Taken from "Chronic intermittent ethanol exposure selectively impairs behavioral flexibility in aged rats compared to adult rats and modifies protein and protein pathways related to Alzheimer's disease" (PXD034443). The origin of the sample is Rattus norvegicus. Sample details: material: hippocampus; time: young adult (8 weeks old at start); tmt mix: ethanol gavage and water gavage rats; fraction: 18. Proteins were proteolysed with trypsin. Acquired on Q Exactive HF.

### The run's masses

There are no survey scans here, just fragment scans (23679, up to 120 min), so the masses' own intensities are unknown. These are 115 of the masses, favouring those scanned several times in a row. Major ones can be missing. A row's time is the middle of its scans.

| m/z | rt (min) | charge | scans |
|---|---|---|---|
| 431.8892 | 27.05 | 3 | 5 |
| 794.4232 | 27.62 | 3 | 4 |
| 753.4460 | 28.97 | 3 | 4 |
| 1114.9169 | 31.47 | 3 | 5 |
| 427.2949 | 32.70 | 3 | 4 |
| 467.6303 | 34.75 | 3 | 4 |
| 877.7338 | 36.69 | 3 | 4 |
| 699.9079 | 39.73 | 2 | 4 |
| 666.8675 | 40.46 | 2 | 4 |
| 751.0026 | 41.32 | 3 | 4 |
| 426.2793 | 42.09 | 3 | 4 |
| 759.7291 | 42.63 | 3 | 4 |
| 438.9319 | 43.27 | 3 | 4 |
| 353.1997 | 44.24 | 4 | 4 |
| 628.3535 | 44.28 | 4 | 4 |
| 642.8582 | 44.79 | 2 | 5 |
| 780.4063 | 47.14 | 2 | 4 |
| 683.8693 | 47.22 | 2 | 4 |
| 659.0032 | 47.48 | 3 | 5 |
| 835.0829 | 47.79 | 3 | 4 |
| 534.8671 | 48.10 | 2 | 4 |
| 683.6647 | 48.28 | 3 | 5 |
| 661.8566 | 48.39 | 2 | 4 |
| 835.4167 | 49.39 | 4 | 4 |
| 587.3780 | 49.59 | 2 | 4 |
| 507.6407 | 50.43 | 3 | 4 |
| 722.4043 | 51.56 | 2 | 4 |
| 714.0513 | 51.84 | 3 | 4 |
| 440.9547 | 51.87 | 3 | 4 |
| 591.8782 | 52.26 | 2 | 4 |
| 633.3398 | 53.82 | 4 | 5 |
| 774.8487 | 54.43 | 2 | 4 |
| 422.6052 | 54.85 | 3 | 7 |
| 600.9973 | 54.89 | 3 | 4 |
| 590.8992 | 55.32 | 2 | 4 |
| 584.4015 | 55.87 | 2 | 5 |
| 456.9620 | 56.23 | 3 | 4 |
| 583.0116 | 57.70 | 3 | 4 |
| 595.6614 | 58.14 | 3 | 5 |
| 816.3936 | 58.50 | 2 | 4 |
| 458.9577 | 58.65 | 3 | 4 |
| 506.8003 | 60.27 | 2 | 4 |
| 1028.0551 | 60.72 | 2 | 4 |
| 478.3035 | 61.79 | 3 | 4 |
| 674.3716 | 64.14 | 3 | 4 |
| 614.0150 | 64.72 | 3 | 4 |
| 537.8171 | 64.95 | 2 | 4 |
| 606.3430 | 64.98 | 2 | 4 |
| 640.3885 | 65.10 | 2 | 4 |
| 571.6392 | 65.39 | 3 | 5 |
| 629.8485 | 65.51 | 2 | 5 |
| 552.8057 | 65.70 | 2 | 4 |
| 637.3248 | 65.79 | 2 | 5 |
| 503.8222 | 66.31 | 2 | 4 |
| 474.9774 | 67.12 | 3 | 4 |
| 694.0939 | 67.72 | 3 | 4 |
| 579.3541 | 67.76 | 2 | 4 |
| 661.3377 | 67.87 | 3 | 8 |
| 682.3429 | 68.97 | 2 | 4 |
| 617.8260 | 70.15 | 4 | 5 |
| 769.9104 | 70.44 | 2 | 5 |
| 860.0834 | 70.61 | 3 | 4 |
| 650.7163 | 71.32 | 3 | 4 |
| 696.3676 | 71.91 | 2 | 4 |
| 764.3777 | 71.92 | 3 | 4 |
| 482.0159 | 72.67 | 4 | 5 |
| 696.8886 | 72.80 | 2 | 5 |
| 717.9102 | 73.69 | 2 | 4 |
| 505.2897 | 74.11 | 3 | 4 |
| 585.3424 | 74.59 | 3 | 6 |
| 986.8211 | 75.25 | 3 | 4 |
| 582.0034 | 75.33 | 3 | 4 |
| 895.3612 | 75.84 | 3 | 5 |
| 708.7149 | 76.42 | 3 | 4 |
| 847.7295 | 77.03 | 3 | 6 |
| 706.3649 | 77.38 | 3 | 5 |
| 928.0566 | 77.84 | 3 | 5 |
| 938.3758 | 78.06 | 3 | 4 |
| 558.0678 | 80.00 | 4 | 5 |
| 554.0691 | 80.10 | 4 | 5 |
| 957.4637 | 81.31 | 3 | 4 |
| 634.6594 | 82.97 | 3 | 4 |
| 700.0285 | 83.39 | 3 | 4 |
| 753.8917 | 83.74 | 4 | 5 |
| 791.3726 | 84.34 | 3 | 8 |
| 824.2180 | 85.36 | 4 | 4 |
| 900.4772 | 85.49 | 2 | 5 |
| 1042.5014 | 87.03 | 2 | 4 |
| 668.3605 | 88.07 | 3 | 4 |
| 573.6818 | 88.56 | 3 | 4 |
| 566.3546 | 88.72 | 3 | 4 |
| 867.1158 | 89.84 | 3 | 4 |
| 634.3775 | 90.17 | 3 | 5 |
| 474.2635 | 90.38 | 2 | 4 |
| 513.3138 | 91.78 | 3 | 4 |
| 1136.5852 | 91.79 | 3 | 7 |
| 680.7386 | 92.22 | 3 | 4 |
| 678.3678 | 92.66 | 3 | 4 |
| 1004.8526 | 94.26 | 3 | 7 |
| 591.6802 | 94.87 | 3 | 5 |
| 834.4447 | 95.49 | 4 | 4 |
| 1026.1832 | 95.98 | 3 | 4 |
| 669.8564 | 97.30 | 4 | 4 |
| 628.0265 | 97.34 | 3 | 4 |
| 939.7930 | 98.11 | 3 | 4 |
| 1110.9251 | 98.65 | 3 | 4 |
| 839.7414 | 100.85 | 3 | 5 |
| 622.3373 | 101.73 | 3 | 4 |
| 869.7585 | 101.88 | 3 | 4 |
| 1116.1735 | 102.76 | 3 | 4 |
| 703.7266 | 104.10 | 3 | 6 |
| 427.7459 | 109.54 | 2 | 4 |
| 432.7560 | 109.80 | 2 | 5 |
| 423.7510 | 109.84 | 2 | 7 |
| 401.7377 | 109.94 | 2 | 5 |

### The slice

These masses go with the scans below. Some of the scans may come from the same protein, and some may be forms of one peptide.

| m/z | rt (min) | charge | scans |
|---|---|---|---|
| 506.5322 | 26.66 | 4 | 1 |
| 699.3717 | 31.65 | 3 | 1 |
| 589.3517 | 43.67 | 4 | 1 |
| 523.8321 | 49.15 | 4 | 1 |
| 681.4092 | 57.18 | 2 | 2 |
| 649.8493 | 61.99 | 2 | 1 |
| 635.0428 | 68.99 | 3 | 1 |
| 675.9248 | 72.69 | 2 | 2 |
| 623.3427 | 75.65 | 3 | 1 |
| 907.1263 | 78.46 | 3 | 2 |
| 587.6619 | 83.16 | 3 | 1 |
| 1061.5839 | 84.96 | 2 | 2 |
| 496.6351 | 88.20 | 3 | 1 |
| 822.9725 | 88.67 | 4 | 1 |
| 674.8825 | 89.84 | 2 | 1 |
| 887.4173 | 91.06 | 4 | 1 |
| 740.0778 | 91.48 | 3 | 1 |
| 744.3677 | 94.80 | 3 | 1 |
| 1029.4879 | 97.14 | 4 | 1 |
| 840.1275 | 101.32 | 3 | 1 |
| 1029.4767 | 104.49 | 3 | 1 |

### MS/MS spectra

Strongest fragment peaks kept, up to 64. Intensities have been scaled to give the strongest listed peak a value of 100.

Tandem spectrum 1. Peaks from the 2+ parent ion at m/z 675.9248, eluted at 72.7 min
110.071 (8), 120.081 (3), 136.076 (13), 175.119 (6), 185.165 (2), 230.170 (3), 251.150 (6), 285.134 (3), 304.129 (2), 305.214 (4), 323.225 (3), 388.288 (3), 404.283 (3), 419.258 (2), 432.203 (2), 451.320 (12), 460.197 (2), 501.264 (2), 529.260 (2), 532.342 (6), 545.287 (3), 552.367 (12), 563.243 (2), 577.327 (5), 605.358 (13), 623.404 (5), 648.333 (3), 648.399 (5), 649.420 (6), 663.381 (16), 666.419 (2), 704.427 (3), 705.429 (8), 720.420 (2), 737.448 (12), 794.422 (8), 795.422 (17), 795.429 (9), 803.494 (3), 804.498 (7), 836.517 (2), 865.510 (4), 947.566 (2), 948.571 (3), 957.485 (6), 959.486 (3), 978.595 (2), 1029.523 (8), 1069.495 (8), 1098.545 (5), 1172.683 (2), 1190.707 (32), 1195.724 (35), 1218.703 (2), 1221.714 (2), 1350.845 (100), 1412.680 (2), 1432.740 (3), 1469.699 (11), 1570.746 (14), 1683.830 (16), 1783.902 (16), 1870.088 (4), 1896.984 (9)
Possible peptides:
1) (tmtpro)-VYVAQLVVR	probable
Source protein: Gap junction gamma-2 protein (Gjc2, Q80XF7)
Fragment annotation:
175.119,y1
947.566,y8
404.283,b1
666.419,b3
737.448,b4
865.510,b5
978.595,b6
648.399,b3-H2O
1350.845,precursor
136.076,imm. Y
305.214,intact tag

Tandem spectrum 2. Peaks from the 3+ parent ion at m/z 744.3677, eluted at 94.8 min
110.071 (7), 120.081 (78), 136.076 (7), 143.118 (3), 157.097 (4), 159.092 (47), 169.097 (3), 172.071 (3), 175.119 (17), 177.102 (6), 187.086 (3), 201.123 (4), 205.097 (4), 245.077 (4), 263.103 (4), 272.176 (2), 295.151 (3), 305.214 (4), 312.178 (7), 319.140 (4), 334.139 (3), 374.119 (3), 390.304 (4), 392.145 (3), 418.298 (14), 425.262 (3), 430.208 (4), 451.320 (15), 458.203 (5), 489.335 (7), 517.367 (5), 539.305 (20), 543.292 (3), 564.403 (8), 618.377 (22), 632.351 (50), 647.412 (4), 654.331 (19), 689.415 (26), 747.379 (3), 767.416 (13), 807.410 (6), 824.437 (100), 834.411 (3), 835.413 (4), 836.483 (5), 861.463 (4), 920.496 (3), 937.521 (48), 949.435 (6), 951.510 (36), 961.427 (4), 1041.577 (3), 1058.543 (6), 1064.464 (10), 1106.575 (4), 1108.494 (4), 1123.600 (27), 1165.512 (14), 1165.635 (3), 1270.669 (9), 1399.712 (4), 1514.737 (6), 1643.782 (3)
Possible peptides:
1) (tmtpro)-LAEAFDITDDSDPFNVR picked at isotope +2	probable
Source protein: Nuclear transcription factor, X-box binding 1 (Nfx1, A0ABK0M1C8)
Fragment annotation:
175.119,y1
632.351,y5
747.379,y6
834.411,y7
949.435,y8
1064.464,y9
1165.512,y10
418.298,b1
489.335,b2
618.377,b3
689.415,b4
836.483,b5
951.510,b6
1165.635,b8
390.304,a1
334.139,AFD internal
120.081,imm. F
305.214,intact tag
835.413,y7 M+1

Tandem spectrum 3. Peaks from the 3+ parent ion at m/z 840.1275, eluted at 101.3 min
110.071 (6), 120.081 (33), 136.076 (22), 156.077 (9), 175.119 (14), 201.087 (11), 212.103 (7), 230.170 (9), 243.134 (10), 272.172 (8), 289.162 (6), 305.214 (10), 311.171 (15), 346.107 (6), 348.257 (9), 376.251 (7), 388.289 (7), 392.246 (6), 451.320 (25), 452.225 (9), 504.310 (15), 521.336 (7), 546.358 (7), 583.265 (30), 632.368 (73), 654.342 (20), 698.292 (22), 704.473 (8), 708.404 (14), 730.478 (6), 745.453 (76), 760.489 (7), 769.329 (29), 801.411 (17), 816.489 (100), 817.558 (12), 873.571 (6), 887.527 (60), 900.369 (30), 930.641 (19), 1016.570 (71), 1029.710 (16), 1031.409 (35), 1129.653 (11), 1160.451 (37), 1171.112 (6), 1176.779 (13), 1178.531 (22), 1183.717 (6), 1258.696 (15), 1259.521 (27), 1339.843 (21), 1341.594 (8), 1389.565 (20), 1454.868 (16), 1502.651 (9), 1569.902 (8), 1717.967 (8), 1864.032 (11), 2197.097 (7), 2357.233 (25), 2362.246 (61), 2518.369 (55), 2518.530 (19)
Possible peptides:
1) (tmtpro)-SFDFFDDYFVLLK(tmtpro)PR picked at isotope +1	confident
Source protein: Sterile alpha motif domain containing 9 (Samd9, A0A0G2JVW6)
Fragment annotation:
175.119,y1
272.172,y2
704.473,y3
817.558,y4
930.641,y5
1029.710,y6
1176.779,y7
1339.843,y8
1454.868,y9
1569.902,y10
1864.032,y12
392.246,b1
654.342,b3
801.411,b4
1178.531,b7
1341.594,b8
120.081,imm. F
136.076,imm. Y
305.214,intact tag

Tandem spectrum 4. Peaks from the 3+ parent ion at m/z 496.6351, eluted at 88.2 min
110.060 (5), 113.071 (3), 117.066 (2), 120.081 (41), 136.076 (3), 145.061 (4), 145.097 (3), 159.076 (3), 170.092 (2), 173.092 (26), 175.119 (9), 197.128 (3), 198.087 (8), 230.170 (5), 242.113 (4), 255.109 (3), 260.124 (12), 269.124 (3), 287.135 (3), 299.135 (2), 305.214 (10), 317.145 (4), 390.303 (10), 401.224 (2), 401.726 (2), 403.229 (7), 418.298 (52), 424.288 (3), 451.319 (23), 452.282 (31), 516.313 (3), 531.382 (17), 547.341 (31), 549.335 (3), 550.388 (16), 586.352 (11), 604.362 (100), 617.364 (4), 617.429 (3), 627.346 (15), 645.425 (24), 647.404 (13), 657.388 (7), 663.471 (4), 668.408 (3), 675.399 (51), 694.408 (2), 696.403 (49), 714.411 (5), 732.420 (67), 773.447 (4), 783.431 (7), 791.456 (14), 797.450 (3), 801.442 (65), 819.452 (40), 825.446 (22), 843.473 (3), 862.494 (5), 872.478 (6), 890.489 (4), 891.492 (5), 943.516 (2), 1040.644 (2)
Possible peptides: no reliable match

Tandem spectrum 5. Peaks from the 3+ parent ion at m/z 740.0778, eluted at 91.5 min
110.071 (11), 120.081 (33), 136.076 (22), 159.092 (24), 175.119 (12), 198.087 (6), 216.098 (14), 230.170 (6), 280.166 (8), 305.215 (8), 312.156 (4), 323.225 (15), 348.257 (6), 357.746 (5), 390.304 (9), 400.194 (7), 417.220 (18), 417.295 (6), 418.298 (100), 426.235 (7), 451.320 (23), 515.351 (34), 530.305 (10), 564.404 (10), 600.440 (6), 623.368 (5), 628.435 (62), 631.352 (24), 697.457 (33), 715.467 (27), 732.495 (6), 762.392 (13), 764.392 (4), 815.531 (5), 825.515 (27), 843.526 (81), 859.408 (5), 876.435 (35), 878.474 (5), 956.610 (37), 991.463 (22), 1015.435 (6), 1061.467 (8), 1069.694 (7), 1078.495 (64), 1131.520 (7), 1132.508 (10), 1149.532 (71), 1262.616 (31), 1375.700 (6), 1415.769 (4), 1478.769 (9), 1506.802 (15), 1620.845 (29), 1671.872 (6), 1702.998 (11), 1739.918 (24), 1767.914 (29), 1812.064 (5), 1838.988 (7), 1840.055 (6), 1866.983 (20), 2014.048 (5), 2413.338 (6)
Possible peptides:
1) (tmtpro)-IPLSQLLASDNMTINQR	confident
Source protein: Extended synaptotagmin 2 (Esyt2, A0ABK0L8J3)
Fragment annotation:
175.119,y1
417.220,y3
530.305,y4
631.352,y5
762.392,y6
876.435,y7
991.463,y8
1078.495,y9
1149.532,y10
1262.616,y11
1375.700,y12
418.298,b1
515.351,b2
628.435,b3
715.467,b4
843.526,b5
956.610,b6
1069.694,b7
400.194,y3-NH3
859.408,y7-NH3
1061.467,y9-NH3
1131.520,y10-H2O
1132.508,y10-NH3
697.457,b4-H2O
825.515,b5-H2O
390.304,a1
600.440,a3
815.531,a5
198.087,SQ-H2O internal
216.098,SQ internal
426.235,PLSQ internal
305.215,intact tag

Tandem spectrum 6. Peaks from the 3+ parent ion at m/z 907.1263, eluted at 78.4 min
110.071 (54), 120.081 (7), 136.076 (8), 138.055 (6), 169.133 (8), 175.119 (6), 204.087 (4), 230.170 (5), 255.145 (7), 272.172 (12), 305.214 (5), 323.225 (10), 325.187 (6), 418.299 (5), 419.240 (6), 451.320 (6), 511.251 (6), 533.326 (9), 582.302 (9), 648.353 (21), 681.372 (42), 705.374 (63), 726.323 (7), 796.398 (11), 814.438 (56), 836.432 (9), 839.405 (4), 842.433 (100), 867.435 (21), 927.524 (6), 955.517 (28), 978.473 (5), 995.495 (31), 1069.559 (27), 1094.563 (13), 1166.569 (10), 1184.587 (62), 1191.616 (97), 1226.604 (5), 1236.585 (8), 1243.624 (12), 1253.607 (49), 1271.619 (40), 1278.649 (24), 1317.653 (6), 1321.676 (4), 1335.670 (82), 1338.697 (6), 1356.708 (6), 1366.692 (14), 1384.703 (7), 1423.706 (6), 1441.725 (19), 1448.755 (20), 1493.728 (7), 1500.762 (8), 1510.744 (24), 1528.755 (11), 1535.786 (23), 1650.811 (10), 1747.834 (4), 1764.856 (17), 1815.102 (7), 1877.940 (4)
Possible peptides:
1) (tmtpro)-LDDGHLNN(deam)SLGSPVQADVYFPR	confident
Source protein: Galectin (Lgalsl, B4F7A3)
Fragment annotation:
175.119,y1
272.172,y2
419.240,y3
582.302,y4
681.372,y5
796.398,y6
867.435,y7
995.495,y8
1094.563,y9
1191.616,y10
1278.649,y11
1335.670,y12
1448.755,y13
1535.786,y14
1650.811,y15
1764.856,y16
1877.940,y17
418.299,b1
533.326,b2
648.353,b3
705.374,b4
842.433,b5
955.517,b6
1069.559,b7
1184.587,b8
1271.619,b9
1384.703,b10
1441.725,b11
1528.755,b12
255.145,y2-NH3
978.473,y8-NH3
1317.653,y12-H2O
1747.834,y16-NH3
1166.569,b8-H2O
1253.607,b9-H2O
1366.692,b10-H2O
1423.706,b11-H2O
1510.744,b12-H2O
814.438,a5
927.524,a6
1243.624,a9
1356.708,a10
1500.762,a12
325.187,PVQ internal
511.251,PVQAD internal
110.071,imm. H
120.081,imm. F
136.076,imm. Y
305.214,intact tag

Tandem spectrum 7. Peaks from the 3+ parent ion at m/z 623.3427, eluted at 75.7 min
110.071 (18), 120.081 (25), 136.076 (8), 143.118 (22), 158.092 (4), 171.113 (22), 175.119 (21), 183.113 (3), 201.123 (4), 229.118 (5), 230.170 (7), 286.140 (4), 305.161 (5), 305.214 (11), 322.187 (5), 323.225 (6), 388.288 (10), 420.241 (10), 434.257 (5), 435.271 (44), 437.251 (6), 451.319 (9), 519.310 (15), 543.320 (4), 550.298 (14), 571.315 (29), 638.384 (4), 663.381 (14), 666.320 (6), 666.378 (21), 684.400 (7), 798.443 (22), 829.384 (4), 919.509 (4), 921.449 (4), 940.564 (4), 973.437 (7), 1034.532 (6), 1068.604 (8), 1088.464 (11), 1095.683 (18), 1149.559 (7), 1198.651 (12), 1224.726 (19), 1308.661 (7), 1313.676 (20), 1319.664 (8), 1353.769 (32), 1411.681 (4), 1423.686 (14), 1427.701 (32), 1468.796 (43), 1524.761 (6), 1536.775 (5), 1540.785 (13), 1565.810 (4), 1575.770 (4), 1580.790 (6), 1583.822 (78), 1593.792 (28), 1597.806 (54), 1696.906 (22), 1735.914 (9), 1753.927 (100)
Possible peptides: no confident match

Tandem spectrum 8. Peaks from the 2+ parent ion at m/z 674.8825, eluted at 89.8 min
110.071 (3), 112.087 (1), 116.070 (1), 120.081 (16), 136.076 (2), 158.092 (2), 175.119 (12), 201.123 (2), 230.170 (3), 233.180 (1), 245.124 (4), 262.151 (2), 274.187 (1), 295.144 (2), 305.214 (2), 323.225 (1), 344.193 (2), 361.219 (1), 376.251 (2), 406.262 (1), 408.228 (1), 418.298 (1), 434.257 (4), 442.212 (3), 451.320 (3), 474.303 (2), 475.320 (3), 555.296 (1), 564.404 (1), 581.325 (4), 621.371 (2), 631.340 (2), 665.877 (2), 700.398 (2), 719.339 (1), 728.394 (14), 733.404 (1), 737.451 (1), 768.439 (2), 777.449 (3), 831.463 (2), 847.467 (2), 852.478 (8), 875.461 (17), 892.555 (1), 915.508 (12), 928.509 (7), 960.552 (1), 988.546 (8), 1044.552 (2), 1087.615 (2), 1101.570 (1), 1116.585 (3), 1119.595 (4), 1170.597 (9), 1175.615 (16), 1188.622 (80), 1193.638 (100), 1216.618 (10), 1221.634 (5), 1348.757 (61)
Possible peptides:
1) (tmtpro)-EFFFLVSR	confident
Source protein: HECT-type E3 ubiquitin transferase (Hecw2, D4ADD3)
Fragment annotation:
175.119,y1
262.151,y2
361.219,y3
474.303,y4
621.371,y5
768.439,y6
915.508,y7
434.257,b1
581.325,b2
728.394,b3
875.461,b4
988.546,b5
1087.615,b6
158.092,y1-NH3
245.124,y2-NH3
344.193,y3-NH3
406.262,a1
700.398,a3
847.467,a4
960.552,a5
665.877,precursor-H2O²⁺
1348.757,precursor
408.228,FFL internal
442.212,FFF internal
555.296,FFFL internal
112.087,imm. R-NH3
120.081,imm. F
305.214,intact tag

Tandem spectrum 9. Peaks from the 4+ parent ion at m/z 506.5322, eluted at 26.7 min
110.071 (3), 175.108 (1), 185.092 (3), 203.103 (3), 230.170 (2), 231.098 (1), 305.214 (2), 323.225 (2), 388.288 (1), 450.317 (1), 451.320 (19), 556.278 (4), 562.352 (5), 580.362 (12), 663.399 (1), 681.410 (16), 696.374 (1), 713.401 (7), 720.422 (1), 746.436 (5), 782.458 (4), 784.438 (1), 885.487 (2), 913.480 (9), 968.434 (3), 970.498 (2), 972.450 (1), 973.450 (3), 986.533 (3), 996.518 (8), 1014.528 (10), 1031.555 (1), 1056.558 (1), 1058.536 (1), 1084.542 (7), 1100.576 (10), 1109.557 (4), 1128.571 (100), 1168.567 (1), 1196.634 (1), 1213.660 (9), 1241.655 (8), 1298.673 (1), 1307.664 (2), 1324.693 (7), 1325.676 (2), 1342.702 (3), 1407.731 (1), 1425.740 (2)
Possible peptides:
1) (tmtpro)-RHDAETNITTEK(tmtpro)	confident
Source protein: Kinesin-like protein KIF1A (Kif1a, F1M4A4)
Fragment annotation:
451.320,y1
580.362,y2
681.410,y3
782.458,y4
1425.740,y10
713.401,b3
784.438,b4
913.480,b5
1014.528,b6
1128.571,b7
1241.655,b8
1342.702,b9
562.352,y2-H2O
663.399,y3-H2O
1407.731,y10-H2O
696.374,b3-NH3
996.518,b6-H2O
556.278,b7-NH3²⁺
1324.693,b9-H2O
1325.676,b9-NH3
885.487,a5
986.533,a6
1100.576,a7
1213.660,a8
175.108,TT-CO internal
185.092,TT-H2O internal
203.103,TT internal
231.098,ET internal
110.071,imm. H
305.214,intact tag

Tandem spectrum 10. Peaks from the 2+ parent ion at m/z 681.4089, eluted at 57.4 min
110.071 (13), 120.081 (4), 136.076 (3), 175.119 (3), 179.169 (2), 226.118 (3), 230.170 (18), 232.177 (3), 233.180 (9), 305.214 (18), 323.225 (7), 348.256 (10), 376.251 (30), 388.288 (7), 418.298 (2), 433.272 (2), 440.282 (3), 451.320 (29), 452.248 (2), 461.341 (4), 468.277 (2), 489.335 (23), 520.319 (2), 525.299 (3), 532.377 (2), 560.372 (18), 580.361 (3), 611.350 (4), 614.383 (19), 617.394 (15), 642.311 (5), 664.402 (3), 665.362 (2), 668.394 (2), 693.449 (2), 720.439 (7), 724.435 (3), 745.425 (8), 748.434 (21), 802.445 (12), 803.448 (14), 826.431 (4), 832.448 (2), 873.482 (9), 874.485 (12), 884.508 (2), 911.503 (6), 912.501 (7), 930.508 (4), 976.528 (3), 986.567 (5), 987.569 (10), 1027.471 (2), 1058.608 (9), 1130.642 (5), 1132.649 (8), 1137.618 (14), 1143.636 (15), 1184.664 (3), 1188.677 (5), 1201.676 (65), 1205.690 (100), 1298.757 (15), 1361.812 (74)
Possible peptides:
1) (tmtpro)-ALAGMYK(tmtpro)	confident
Source protein: Protein PRRC1 (Prrc1, Q3T1I4)
Fragment annotation:
451.320,y1
614.383,y2
745.425,y3
802.445,y4
873.482,y5
986.567,y6
376.251,b1
489.335,b2
560.372,b3
617.394,b4
748.434,b5
911.503,b6
348.256,a1
461.341,a2
532.377,a3
720.439,a5
1361.812,precursor
136.076,imm. Y
305.214,intact tag

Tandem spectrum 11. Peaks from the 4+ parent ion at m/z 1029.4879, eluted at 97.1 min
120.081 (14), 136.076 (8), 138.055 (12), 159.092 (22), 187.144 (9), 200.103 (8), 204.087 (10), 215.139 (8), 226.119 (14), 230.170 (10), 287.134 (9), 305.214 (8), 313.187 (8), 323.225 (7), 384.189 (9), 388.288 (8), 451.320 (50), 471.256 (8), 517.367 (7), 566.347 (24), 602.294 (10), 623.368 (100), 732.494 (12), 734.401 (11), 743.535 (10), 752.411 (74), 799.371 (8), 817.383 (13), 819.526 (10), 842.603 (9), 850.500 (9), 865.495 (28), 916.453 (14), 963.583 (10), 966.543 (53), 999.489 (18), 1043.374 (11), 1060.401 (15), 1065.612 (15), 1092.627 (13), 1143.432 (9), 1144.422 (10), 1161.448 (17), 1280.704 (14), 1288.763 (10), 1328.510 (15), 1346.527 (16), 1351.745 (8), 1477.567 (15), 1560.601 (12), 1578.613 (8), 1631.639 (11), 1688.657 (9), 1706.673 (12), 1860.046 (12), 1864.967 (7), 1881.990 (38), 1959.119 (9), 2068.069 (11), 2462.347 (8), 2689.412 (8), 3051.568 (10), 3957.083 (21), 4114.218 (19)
Possible peptides:
1) QAIDDDC(cam)NQTGQMTAGLLDWPQGTFASQVTLEGDK(tmtpro)	confident
Source protein: Electron transfer flavoprotein subunit beta (Etfb, Q68FU3)
Fragment annotation:
451.320,y1
566.347,y2
623.368,y3
752.411,y4
865.495,y5
966.543,y6
1065.612,y7
1280.704,y9
1351.745,y10
1881.990,y15
2068.069,y16
200.103,b2
313.187,b3
1060.401,b9
1161.448,b10
1346.527,b12
1477.567,b13
1578.613,b14
1706.673,b16
734.401,y4-H2O
1864.967,y15-NH3
1043.374,b9-NH3
1143.432,b10-H2O
1144.422,b10-NH3
1328.510,b12-H2O
1560.601,b14-H2O
1631.639,b15-H2O
1688.657,b16-H2O
187.144,TL-CO internal
215.139,TL internal
226.119,PQ internal
287.134,QTG internal
384.189,PQGT internal
602.294,PQGTFA internal
120.081,imm. F
159.092,imm. W
305.214,intact tag

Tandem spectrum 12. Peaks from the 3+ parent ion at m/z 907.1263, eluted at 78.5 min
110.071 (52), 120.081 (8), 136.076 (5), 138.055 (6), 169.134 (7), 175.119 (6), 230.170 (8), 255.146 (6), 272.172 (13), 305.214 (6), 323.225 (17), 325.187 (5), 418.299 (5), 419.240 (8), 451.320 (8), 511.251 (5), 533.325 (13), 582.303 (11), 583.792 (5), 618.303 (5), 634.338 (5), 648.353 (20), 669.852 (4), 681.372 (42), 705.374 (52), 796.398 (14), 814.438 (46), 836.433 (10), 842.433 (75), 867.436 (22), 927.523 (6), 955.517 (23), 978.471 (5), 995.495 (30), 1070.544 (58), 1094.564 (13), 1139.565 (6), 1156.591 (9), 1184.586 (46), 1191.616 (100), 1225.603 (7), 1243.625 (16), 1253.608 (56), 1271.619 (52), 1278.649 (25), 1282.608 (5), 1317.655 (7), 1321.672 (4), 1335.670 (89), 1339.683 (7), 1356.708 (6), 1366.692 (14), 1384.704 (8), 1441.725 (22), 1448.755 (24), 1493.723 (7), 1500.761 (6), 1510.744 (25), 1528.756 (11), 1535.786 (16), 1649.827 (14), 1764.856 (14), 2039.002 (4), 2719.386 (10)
Same precursor as scan 6 and at about the same time. A modification may sit on another residue here, which would move the fragments between the two sites. The peaks in common include that scan's y8, y9, y10, y11, y12, y13, y14 and y16.
Possible peptides:
1) (tmtpro)-LDDGHLN(deam)NSLGSPVQADVYFPR	confident
Source protein: Galectin (Lgalsl, B4F7A3)
Fragment annotation:
175.119,y1
272.172,y2
419.240,y3
582.303,y4
681.372,y5
796.398,y6
867.436,y7
995.495,y8
1094.564,y9
1191.616,y10
1278.649,y11
1335.670,y12
1448.755,y13
1535.786,y14
1649.827,y15
1764.856,y16
418.299,b1
533.325,b2
648.353,b3
705.374,b4
842.433,b5
955.517,b6
1070.544,b7
1184.586,b8
1271.619,b9
1384.704,b10
1441.725,b11
1528.756,b12
2039.002,b17
255.146,y2-NH3
978.471,y8-NH3
1317.655,y12-H2O
583.792,b8-H2O²⁺
1253.608,b9-H2O
1366.692,b10-H2O
1510.744,b12-H2O
814.438,a5
927.523,a6
1156.591,a8
1243.625,a9
1356.708,a10
1500.761,a12
325.187,PVQ internal
511.251,PVQAD internal
110.071,imm. H
120.081,imm. F
136.076,imm. Y
305.214,intact tag

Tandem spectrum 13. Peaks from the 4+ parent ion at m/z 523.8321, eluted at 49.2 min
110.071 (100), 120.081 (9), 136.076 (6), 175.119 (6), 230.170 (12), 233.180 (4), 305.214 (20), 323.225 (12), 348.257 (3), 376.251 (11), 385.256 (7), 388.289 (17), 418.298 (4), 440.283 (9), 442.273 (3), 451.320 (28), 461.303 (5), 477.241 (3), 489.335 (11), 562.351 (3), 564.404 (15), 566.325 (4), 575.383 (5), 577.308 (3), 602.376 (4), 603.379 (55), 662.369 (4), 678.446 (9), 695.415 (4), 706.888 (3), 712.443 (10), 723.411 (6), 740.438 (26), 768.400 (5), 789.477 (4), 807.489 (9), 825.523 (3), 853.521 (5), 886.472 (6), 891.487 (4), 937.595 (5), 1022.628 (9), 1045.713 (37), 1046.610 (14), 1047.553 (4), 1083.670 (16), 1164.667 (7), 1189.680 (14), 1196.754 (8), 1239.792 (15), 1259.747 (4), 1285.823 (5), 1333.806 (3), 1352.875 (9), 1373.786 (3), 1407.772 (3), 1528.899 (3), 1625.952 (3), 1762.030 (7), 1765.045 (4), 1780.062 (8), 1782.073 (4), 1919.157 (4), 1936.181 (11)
Possible peptides:
1) (tmtpro)-ALNHLK(tmtpro)ENLK(tmtpro)	confident
Source protein: mitogen-activated protein kinase kinase (Map2k4, A0ABK0L269)
Fragment annotation:
451.320,y1
564.404,y2
678.446,y3
807.489,y4
1239.792,y5
1352.875,y6
376.251,b1
489.335,b2
603.379,b3
740.438,b4
853.521,b5
1285.823,b6
1528.899,b8
789.477,y4-H2O
723.411,b4-NH3
348.257,a1
575.383,a3
712.443,a4
825.523,a5
562.351,K(tmtpro)E internal
110.071,imm. H
305.214,intact tag

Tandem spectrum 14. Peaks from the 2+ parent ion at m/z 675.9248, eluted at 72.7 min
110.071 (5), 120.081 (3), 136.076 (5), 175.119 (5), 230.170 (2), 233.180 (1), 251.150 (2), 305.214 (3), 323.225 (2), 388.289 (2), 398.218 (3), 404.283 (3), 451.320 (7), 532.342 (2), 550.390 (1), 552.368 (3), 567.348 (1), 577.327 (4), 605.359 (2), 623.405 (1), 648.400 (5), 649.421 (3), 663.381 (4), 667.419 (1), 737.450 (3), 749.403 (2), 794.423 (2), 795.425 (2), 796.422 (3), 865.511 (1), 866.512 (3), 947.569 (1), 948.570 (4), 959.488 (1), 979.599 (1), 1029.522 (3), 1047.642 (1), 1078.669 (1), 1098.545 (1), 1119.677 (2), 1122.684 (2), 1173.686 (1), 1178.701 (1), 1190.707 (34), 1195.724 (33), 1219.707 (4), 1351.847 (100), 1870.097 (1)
The same precursor as scan 1 and at about the same time. Recurring here: that scan's b1, b4, b5, y1 and y8.
Possible peptides:
1) (tmtpro)-VYVAQLVVR	probable
Source protein: Gap junction gamma-2 protein (Gjc2, Q80XF7)
Fragment annotation:
175.119,y1
947.569,y8
404.283,b1
567.348,b2
737.450,b4
865.511,b5
648.400,b3-H2O
667.419,precursor-NH3²⁺
136.076,imm. Y
305.214,intact tag

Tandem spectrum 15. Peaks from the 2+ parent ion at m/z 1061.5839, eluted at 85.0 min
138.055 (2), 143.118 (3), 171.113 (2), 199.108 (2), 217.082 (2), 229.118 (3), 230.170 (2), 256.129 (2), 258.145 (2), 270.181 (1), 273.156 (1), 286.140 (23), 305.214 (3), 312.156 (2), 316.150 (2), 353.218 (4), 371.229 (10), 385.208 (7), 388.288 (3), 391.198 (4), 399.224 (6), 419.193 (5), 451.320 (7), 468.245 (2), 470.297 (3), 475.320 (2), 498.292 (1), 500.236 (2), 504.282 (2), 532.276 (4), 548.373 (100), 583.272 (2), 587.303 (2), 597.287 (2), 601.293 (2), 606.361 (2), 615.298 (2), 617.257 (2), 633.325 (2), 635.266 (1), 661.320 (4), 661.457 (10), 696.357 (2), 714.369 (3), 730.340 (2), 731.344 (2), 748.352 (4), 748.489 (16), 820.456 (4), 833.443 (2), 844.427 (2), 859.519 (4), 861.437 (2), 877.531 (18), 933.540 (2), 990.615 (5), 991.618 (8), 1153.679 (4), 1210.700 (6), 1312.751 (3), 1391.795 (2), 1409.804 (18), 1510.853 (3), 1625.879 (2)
Possible peptides:
1) LDGLVDTPTGYIESLPK(tmtpro)	confident
Source protein: Nucleosome assembly protein 1-like 1 (Nap1l1, Q9Z2G8)
Fragment annotation:
451.320,y1
548.373,y2
661.457,y3
748.489,y4
877.531,y5
990.615,y6
1153.679,y7
1210.700,y8
229.118,b2
286.140,b3
399.224,b4
498.292,b5
714.369,b7
859.519,y5-H2O
696.357,b7-H2O
258.145,a3
371.229,a4
470.297,a5
143.118,GL-CO internal
171.113,GL internal
199.108,TP internal
217.082,DT internal
256.129,PTG internal
270.181,GLV internal
316.150,VDT internal
385.208,DGLV internal
419.193,PTGY internal
532.276,PTGYI internal
661.320,PTGYIE internal
305.214,intact tag

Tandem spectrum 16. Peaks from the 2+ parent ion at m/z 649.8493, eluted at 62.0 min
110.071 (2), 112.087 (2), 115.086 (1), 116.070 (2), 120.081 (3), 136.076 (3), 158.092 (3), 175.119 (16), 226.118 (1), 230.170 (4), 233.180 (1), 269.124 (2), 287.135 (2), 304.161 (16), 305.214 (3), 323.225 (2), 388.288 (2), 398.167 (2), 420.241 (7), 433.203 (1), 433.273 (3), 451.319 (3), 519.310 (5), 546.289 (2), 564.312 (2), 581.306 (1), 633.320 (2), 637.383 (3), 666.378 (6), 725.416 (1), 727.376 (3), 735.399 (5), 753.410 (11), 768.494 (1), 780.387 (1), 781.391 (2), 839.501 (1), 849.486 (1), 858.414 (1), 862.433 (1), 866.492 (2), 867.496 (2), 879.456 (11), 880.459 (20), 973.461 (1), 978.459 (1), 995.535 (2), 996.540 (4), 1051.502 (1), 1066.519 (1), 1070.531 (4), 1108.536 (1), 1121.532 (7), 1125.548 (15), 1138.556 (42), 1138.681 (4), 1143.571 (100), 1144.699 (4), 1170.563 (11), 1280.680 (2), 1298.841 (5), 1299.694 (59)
Possible peptides:
1) (tmtpro)-DVFSLEER	confident
Source protein: Sodium/potassium/calcium exchanger 2 (Slc24a2, O54701)
Fragment annotation:
175.119,y1
304.161,y2
433.203,y3
546.289,y4
633.320,y5
780.387,y6
879.456,y7
420.241,b1
519.310,b2
666.378,b3
753.410,b4
866.492,b5
995.535,b6
158.092,y1-NH3
287.135,y2-NH3
862.433,y7-NH3
735.399,b4-H2O
725.416,a4
112.087,imm. R-NH3
120.081,imm. F
305.214,intact tag

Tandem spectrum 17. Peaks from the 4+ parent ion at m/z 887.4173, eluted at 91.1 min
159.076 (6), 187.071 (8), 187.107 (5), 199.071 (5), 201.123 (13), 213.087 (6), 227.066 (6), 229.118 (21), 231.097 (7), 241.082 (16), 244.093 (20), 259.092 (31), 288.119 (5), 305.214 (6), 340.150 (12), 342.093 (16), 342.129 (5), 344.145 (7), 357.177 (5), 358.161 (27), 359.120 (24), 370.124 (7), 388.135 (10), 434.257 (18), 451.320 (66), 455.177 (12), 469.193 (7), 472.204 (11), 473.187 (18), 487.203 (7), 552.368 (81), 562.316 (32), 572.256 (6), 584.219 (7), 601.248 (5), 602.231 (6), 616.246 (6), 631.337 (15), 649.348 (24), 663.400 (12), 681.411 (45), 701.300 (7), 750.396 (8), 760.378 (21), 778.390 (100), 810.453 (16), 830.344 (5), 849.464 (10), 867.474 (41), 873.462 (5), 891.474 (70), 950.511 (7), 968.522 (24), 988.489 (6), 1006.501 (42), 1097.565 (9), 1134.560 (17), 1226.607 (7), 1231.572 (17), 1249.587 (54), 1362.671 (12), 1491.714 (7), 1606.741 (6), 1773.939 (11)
Possible peptides:
1) (tmtpro)-EQSELDQDLEDVEEVEEEETGEETK(tmtpro)	confident
Source protein: Nucleosome assembly protein 1-like 1 (Nap1l1, Q9Z2G8)
Fragment annotation:
451.320,y1
552.368,y2
681.411,y3
810.453,y4
867.474,y5
968.522,y6
1097.565,y7
1226.607,y8
434.257,b1
562.316,b2
649.348,b3
778.390,b4
891.474,b5
1006.501,b6
1134.560,b7
1249.587,b8
1362.671,b9
1491.714,b10
1606.741,b11
663.400,y3-H2O
849.464,y5-H2O
950.511,y6-H2O
631.337,b3-H2O
760.378,b4-H2O
873.462,b5-H2O
988.489,b6-H2O
1231.572,b8-H2O
750.396,a4
159.076,TG internal
187.071,GE internal
201.123,LD-CO internal
213.087,ET-H2O internal
229.118,LD internal
231.097,ET internal
241.082,EE-H2O internal
244.093,DQ internal
259.092,EE internal
288.119,ETG internal
340.150,ELD-H2O internal
344.145,EDV internal
357.177,LDQ internal
358.161,ELD internal
359.120,DQD internal
370.124,EEE-H2O internal
388.135,EEE internal
472.204,LDQD internal
473.187,DLED internal
487.203,EEVE internal
305.214,intact tag

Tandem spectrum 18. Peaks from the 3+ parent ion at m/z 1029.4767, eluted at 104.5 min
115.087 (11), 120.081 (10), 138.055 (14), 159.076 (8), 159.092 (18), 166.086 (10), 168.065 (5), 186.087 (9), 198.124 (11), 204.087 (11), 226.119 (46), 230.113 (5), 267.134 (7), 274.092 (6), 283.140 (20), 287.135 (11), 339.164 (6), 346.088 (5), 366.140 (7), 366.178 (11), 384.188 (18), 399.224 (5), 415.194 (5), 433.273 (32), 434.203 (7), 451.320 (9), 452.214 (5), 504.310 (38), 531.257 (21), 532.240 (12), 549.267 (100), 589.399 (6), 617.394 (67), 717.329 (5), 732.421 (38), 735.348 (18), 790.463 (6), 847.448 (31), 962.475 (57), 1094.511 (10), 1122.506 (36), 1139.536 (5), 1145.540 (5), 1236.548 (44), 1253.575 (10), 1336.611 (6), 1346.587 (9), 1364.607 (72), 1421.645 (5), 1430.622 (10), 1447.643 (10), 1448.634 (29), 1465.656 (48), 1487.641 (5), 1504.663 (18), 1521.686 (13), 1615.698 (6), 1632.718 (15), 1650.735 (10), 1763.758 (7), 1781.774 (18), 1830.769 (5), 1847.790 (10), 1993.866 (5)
Possible peptides:
1) (tmtpro)-QAIDDDC(cam)NQTGQMTAGLLDWPQGTF	confident
Source protein: Electron transfer flavoprotein subunit beta (Etfb, Q68FU3)
Fragment annotation:
166.086,y1
267.134,y2
452.214,y4
549.267,y5
735.348,y6
433.273,b1
504.310,b2
617.394,b3
732.421,b4
847.448,b5
962.475,b6
1122.506,b7
1236.548,b8
1364.607,b9
1465.656,b10
1650.735,b12
1781.774,b13
434.203,y4-H2O
531.257,y5-H2O
532.240,y5-NH3
717.329,y6-H2O
1346.587,b9-H2O
1447.643,b10-H2O
1448.634,b10-NH3
1504.663,b11-H2O
1632.718,b12-H2O
1763.758,b13-H2O
1993.866,b16-NH3
589.399,a3
1094.511,a7
1336.611,a9
159.076,TG internal
186.087,GQ internal
198.124,PQ-CO internal
226.119,PQ internal
230.113,QT internal
283.140,PQG internal
287.135,QTG internal
346.088,DDD internal
384.188,PQGT internal
399.224,GLLD internal
415.194,QTGQ internal
120.081,imm. F
159.092,imm. W

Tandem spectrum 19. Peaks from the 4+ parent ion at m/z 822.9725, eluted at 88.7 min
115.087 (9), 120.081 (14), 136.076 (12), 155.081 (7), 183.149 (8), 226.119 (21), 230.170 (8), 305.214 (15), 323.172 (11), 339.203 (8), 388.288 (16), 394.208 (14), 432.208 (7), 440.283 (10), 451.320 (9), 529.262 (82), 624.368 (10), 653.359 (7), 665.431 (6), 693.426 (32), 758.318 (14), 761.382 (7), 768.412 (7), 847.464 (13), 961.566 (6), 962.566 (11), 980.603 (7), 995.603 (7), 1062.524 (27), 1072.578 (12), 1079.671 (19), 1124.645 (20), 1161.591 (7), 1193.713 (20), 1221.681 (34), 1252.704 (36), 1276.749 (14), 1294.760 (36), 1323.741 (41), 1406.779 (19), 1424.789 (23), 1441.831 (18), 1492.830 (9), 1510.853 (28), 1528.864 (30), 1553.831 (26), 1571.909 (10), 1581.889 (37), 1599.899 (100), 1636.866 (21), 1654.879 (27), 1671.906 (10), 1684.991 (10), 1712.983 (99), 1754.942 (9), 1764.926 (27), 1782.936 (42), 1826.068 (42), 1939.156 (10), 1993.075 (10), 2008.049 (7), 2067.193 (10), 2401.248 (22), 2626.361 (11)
Possible peptides:
1) (tmtpro)-GADK(tmtpro)VNTFSALLLEPYK(tmtpro)PPSTQ	confident
Source protein: ATPase Get3 (Get3, G3V9T7)
Fragment annotation:
432.208,y4
529.262,y5
961.566,y6
1221.681,y8
980.603,b4
1079.671,b5
1193.713,b6
1294.760,b7
1441.831,b8
1528.864,b9
1599.899,b10
1712.983,b11
1826.068,b12
1939.156,b13
1571.909,b21²⁺
1276.749,b7-H2O
1510.853,b9-H2O
1581.889,b10-H2O
1684.991,a11
693.426,PYK(tmtpro) internal
120.081,imm. F
136.076,imm. Y
305.214,intact tag

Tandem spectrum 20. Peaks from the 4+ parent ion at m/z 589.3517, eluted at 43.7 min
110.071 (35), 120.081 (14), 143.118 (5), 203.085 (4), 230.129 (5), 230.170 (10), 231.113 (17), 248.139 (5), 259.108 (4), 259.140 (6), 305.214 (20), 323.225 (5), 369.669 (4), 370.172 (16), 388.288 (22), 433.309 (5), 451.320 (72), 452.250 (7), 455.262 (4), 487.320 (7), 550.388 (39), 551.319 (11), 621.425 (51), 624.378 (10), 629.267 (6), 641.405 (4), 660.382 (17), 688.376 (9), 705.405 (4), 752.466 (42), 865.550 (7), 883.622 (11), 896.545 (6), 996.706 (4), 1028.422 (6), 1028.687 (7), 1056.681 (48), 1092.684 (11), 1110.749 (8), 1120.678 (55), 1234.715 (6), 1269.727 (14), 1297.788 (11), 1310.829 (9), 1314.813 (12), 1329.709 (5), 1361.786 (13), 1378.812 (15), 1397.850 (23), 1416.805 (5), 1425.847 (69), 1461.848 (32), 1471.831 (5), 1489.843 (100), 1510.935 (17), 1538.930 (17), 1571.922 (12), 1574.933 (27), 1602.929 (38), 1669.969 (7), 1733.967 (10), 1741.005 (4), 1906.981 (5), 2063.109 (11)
Possible peptides:
1) (tmtpro)-M(ox)VHK(tmtpro)PSGQIMAVK(tmtpro)	confident
Source protein: mitogen-activated protein kinase kinase (Map2k4, A0ABK0L269)
Fragment annotation:
451.320,y1
550.388,y2
621.425,y3
752.466,y4
865.550,y5
1234.715,y9
452.250,b1
551.319,b2
688.376,b3
1120.678,b4
1361.786,b7
1489.843,b8
1602.929,b9
1733.967,b10
433.309,y1-H2O
487.320,b2-CH4SO
624.378,b3-CH4SO
1056.681,b4-CH4SO
1297.788,b7-CH4SO
1425.847,b8-CH4SO
1471.831,b8-H2O
1538.930,b9-CH4SO
1669.969,b10-CH4SO
1741.005,b11-CH4SO
660.382,a3
1092.684,a4
1461.848,a8
1574.933,a9
203.085,MA internal
370.172,PSGQ internal
110.071,imm. H
305.214,intact tag

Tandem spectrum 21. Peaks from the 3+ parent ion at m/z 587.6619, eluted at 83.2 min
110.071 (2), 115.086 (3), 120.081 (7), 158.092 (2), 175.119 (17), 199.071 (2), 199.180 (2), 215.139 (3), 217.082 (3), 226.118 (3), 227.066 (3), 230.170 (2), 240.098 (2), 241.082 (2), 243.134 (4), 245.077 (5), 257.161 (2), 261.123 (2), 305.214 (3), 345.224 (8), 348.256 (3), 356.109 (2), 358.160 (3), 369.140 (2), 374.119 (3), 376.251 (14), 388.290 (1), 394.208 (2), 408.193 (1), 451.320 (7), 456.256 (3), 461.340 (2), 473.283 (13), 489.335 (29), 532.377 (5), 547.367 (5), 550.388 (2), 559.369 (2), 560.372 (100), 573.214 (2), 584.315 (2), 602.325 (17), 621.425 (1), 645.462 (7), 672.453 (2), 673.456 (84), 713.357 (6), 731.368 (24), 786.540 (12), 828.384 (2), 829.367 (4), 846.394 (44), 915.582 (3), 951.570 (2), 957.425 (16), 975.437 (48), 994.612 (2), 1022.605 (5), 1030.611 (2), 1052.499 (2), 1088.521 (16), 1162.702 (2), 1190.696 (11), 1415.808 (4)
Possible peptides:
1) (tmtpro)-ALALLEDEEQAVR	confident
Source protein: Extended synaptotagmin 2 (Esyt2, A0ABK0L8J3)
Fragment annotation:
175.119,y1
345.224,y3
473.283,y4
602.325,y5
731.368,y6
846.394,y7
975.437,y8
1088.521,y9
376.251,b1
489.335,b2
560.372,b3
673.456,b4
786.540,b5
915.582,b6
1030.611,b7
158.092,y1-NH3
257.161,y2-NH3
456.256,y4-NH3
584.315,y5-H2O
713.357,y6-H2O
828.384,y7-H2O
829.367,y7-NH3
957.425,y8-H2O
348.256,a1
461.340,a2
532.377,a3
645.462,a4
215.139,LE-CO internal
217.082,ED-CO internal
227.066,ED-H2O internal
243.134,LE internal
245.077,ED internal
356.109,EDE-H2O internal
358.160,LED internal
374.119,EDE internal
305.214,intact tag

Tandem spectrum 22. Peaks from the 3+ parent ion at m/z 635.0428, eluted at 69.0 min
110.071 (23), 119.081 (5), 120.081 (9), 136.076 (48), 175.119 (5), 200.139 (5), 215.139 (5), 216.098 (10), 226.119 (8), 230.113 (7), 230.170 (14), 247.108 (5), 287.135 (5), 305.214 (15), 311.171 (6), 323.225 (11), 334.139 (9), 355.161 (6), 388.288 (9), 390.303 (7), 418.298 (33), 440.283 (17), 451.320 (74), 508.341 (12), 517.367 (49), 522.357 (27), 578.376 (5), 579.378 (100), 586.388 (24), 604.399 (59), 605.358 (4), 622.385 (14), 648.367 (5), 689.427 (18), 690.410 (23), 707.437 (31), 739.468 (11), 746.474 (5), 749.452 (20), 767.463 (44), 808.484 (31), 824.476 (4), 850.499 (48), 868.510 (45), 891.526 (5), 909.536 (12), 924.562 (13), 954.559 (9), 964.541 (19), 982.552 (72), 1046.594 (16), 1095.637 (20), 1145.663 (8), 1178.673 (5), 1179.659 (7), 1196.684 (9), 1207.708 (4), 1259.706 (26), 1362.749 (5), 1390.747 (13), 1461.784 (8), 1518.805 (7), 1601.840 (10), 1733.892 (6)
Possible peptides:
1) (tmtpro)-LVSYTNLTQGAK(tmtpro)	confident
Source protein: Solute carrier family 12 member 4 (Slc12a4, Q63632)
Fragment annotation:
451.320,y1
522.357,y2
579.378,y3
707.437,y4
808.484,y5
418.298,b1
517.367,b2
604.399,b3
767.463,b4
868.510,b5
982.552,b6
1095.637,b7
1196.684,b8
689.427,y4-H2O
690.410,y4-NH3
586.388,b3-H2O
749.452,b4-H2O
850.499,b5-H2O
964.541,b6-H2O
1178.673,b8-H2O
1179.659,b8-NH3
390.303,a1
739.468,a4
954.559,a6
215.139,LT internal
216.098,TN internal
230.113,TQ internal
287.135,TQG internal
136.076,imm. Y
305.214,intact tag

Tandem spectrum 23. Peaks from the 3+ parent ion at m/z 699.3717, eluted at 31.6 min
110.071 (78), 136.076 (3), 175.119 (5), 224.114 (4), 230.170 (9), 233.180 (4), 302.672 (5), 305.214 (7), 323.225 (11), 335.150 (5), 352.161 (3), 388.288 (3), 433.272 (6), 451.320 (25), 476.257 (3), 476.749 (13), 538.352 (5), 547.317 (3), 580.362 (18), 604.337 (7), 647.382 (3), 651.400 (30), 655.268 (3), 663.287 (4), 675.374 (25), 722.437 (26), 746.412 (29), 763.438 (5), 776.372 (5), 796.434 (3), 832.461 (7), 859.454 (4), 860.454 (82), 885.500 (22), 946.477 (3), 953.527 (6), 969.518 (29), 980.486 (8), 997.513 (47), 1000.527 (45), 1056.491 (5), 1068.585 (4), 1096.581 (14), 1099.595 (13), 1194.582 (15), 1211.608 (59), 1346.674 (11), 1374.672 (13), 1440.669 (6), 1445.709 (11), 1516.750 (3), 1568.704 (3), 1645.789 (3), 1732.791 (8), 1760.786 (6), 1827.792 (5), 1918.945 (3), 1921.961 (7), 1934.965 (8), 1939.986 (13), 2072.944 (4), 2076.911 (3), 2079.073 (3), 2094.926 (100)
Possible peptides:
1) (tmtpro)-QNGAANHVDYAAEK(tmtpro)	confident
Source protein: Sodium/potassium/calcium exchanger 2 (Slc24a2, O54701)
Fragment annotation:
451.320,y1
580.362,y2
651.400,y3
722.437,y4
885.500,y5
1000.527,y6
1099.595,y7
433.272,b1
547.317,b2
604.337,b3
675.374,b4
746.412,b5
860.454,b6
997.513,b7
1096.581,b8
1211.608,b9
1374.672,b10
1445.709,b11
1516.750,b12
1645.789,b13
980.486,b7-NH3
1194.582,b9-NH3
647.382,a4
832.461,a6
969.518,a7
1068.585,a8
1346.674,a10
352.161,HVD internal
110.071,imm. H
136.076,imm. Y
305.214,intact tag

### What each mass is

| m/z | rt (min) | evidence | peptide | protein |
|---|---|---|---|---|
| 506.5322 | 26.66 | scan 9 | (tmtpro)-RHDAETNITTEK(tmtpro) | Kif1a |
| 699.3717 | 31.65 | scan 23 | (tmtpro)-QNGAANHVDYAAEK(tmtpro) | Slc24a2 |
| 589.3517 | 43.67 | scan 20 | (tmtpro)-M(ox)VHK(tmtpro)PSGQIMAVK(tmtpro) | Map2k4 |
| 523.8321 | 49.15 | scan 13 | (tmtpro)-ALNHLK(tmtpro)ENLK(tmtpro) | Map2k4 |
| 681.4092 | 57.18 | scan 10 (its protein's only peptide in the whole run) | (tmtpro)-ALAGMYK(tmtpro) | Prrc1 (rests on one peptide) |
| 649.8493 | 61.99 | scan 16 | (tmtpro)-DVFSLEER | Slc24a2 |
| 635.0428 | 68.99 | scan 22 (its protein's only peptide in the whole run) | (tmtpro)-LVSYTNLTQGAK(tmtpro) | Slc12a4 (rests on one peptide) |
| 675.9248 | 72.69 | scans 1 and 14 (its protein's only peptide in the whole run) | (tmtpro)-VYVAQLVVR | Gjc2 (rests on one peptide) |
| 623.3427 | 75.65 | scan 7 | unknown | - |
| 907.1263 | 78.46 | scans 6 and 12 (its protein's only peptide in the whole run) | (tmtpro)-LDDGHLNN(deam)SLGSPVQADVYFPR | Lgalsl (rests on one peptide) |
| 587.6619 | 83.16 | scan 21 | (tmtpro)-ALALLEDEEQAVR | Esyt2 |
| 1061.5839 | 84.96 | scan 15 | LDGLVDTPTGYIESLPK(tmtpro) | Nap1l1 |
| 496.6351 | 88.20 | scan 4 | unknown | - |
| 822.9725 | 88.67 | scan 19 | (tmtpro)-GADK(tmtpro)VNTFSALLLEPYK(tmtpro)PPSTQ | Get3 |
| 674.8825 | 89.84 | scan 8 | (tmtpro)-EFFFLVSR | Hecw2 |
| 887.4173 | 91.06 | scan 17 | (tmtpro)-EQSELDQDLEDVEEVEEEETGEETK(tmtpro) | Nap1l1 |
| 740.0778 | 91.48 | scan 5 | (tmtpro)-IPLSQLLASDNMTINQR | Esyt2 |
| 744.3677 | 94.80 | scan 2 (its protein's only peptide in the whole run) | (tmtpro)-LAEAFDITDDSDPFNVR picked at isotope +2 | Nfx1 (rests on one peptide) |
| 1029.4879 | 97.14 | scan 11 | QAIDDDC(cam)NQTGQMTAGLLDWPQGTFASQVTLEGDK(tmtpro) | Etfb |
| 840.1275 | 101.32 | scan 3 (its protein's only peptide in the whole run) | (tmtpro)-SFDFFDDYFVLLK(tmtpro)PR picked at isotope +1 | Samd9 (rests on one peptide) |
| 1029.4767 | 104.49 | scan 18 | (tmtpro)-QAIDDDC(cam)NQTGQMTAGLLDWPQGTF | Etfb |

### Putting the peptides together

- Scans 5 and 21: 2 peptides of Extended synaptotagmin 2 (Esyt2, A0ABK0L8J3). These scans cover residues 87-99 and 597-613 of its 900 residues.
- Scans 11 and 18: 2 peptides of Electron transfer flavoprotein subunit beta (Etfb, Q68FU3). These scans cover residues 125-159 of its 255 residues.
- Scans 13 and 20: 2 peptides of mitogen-activated protein kinase kinase (Map2k4, A0ABK0L269). These scans cover residues 155-167 and 251-260 of its 435 residues.
- Scans 15 and 17: 2 peptides of Nucleosome assembly protein 1-like 1 (Nap1l1, Q9Z2G8). These scans cover residues 8-32 and 56-72 of its 390 residues.
- Scans 16 and 23: 2 peptides of Sodium/potassium/calcium exchanger 2 (Slc24a2, O54701). These scans cover residues 124-131 and 403-416 of its 670 residues.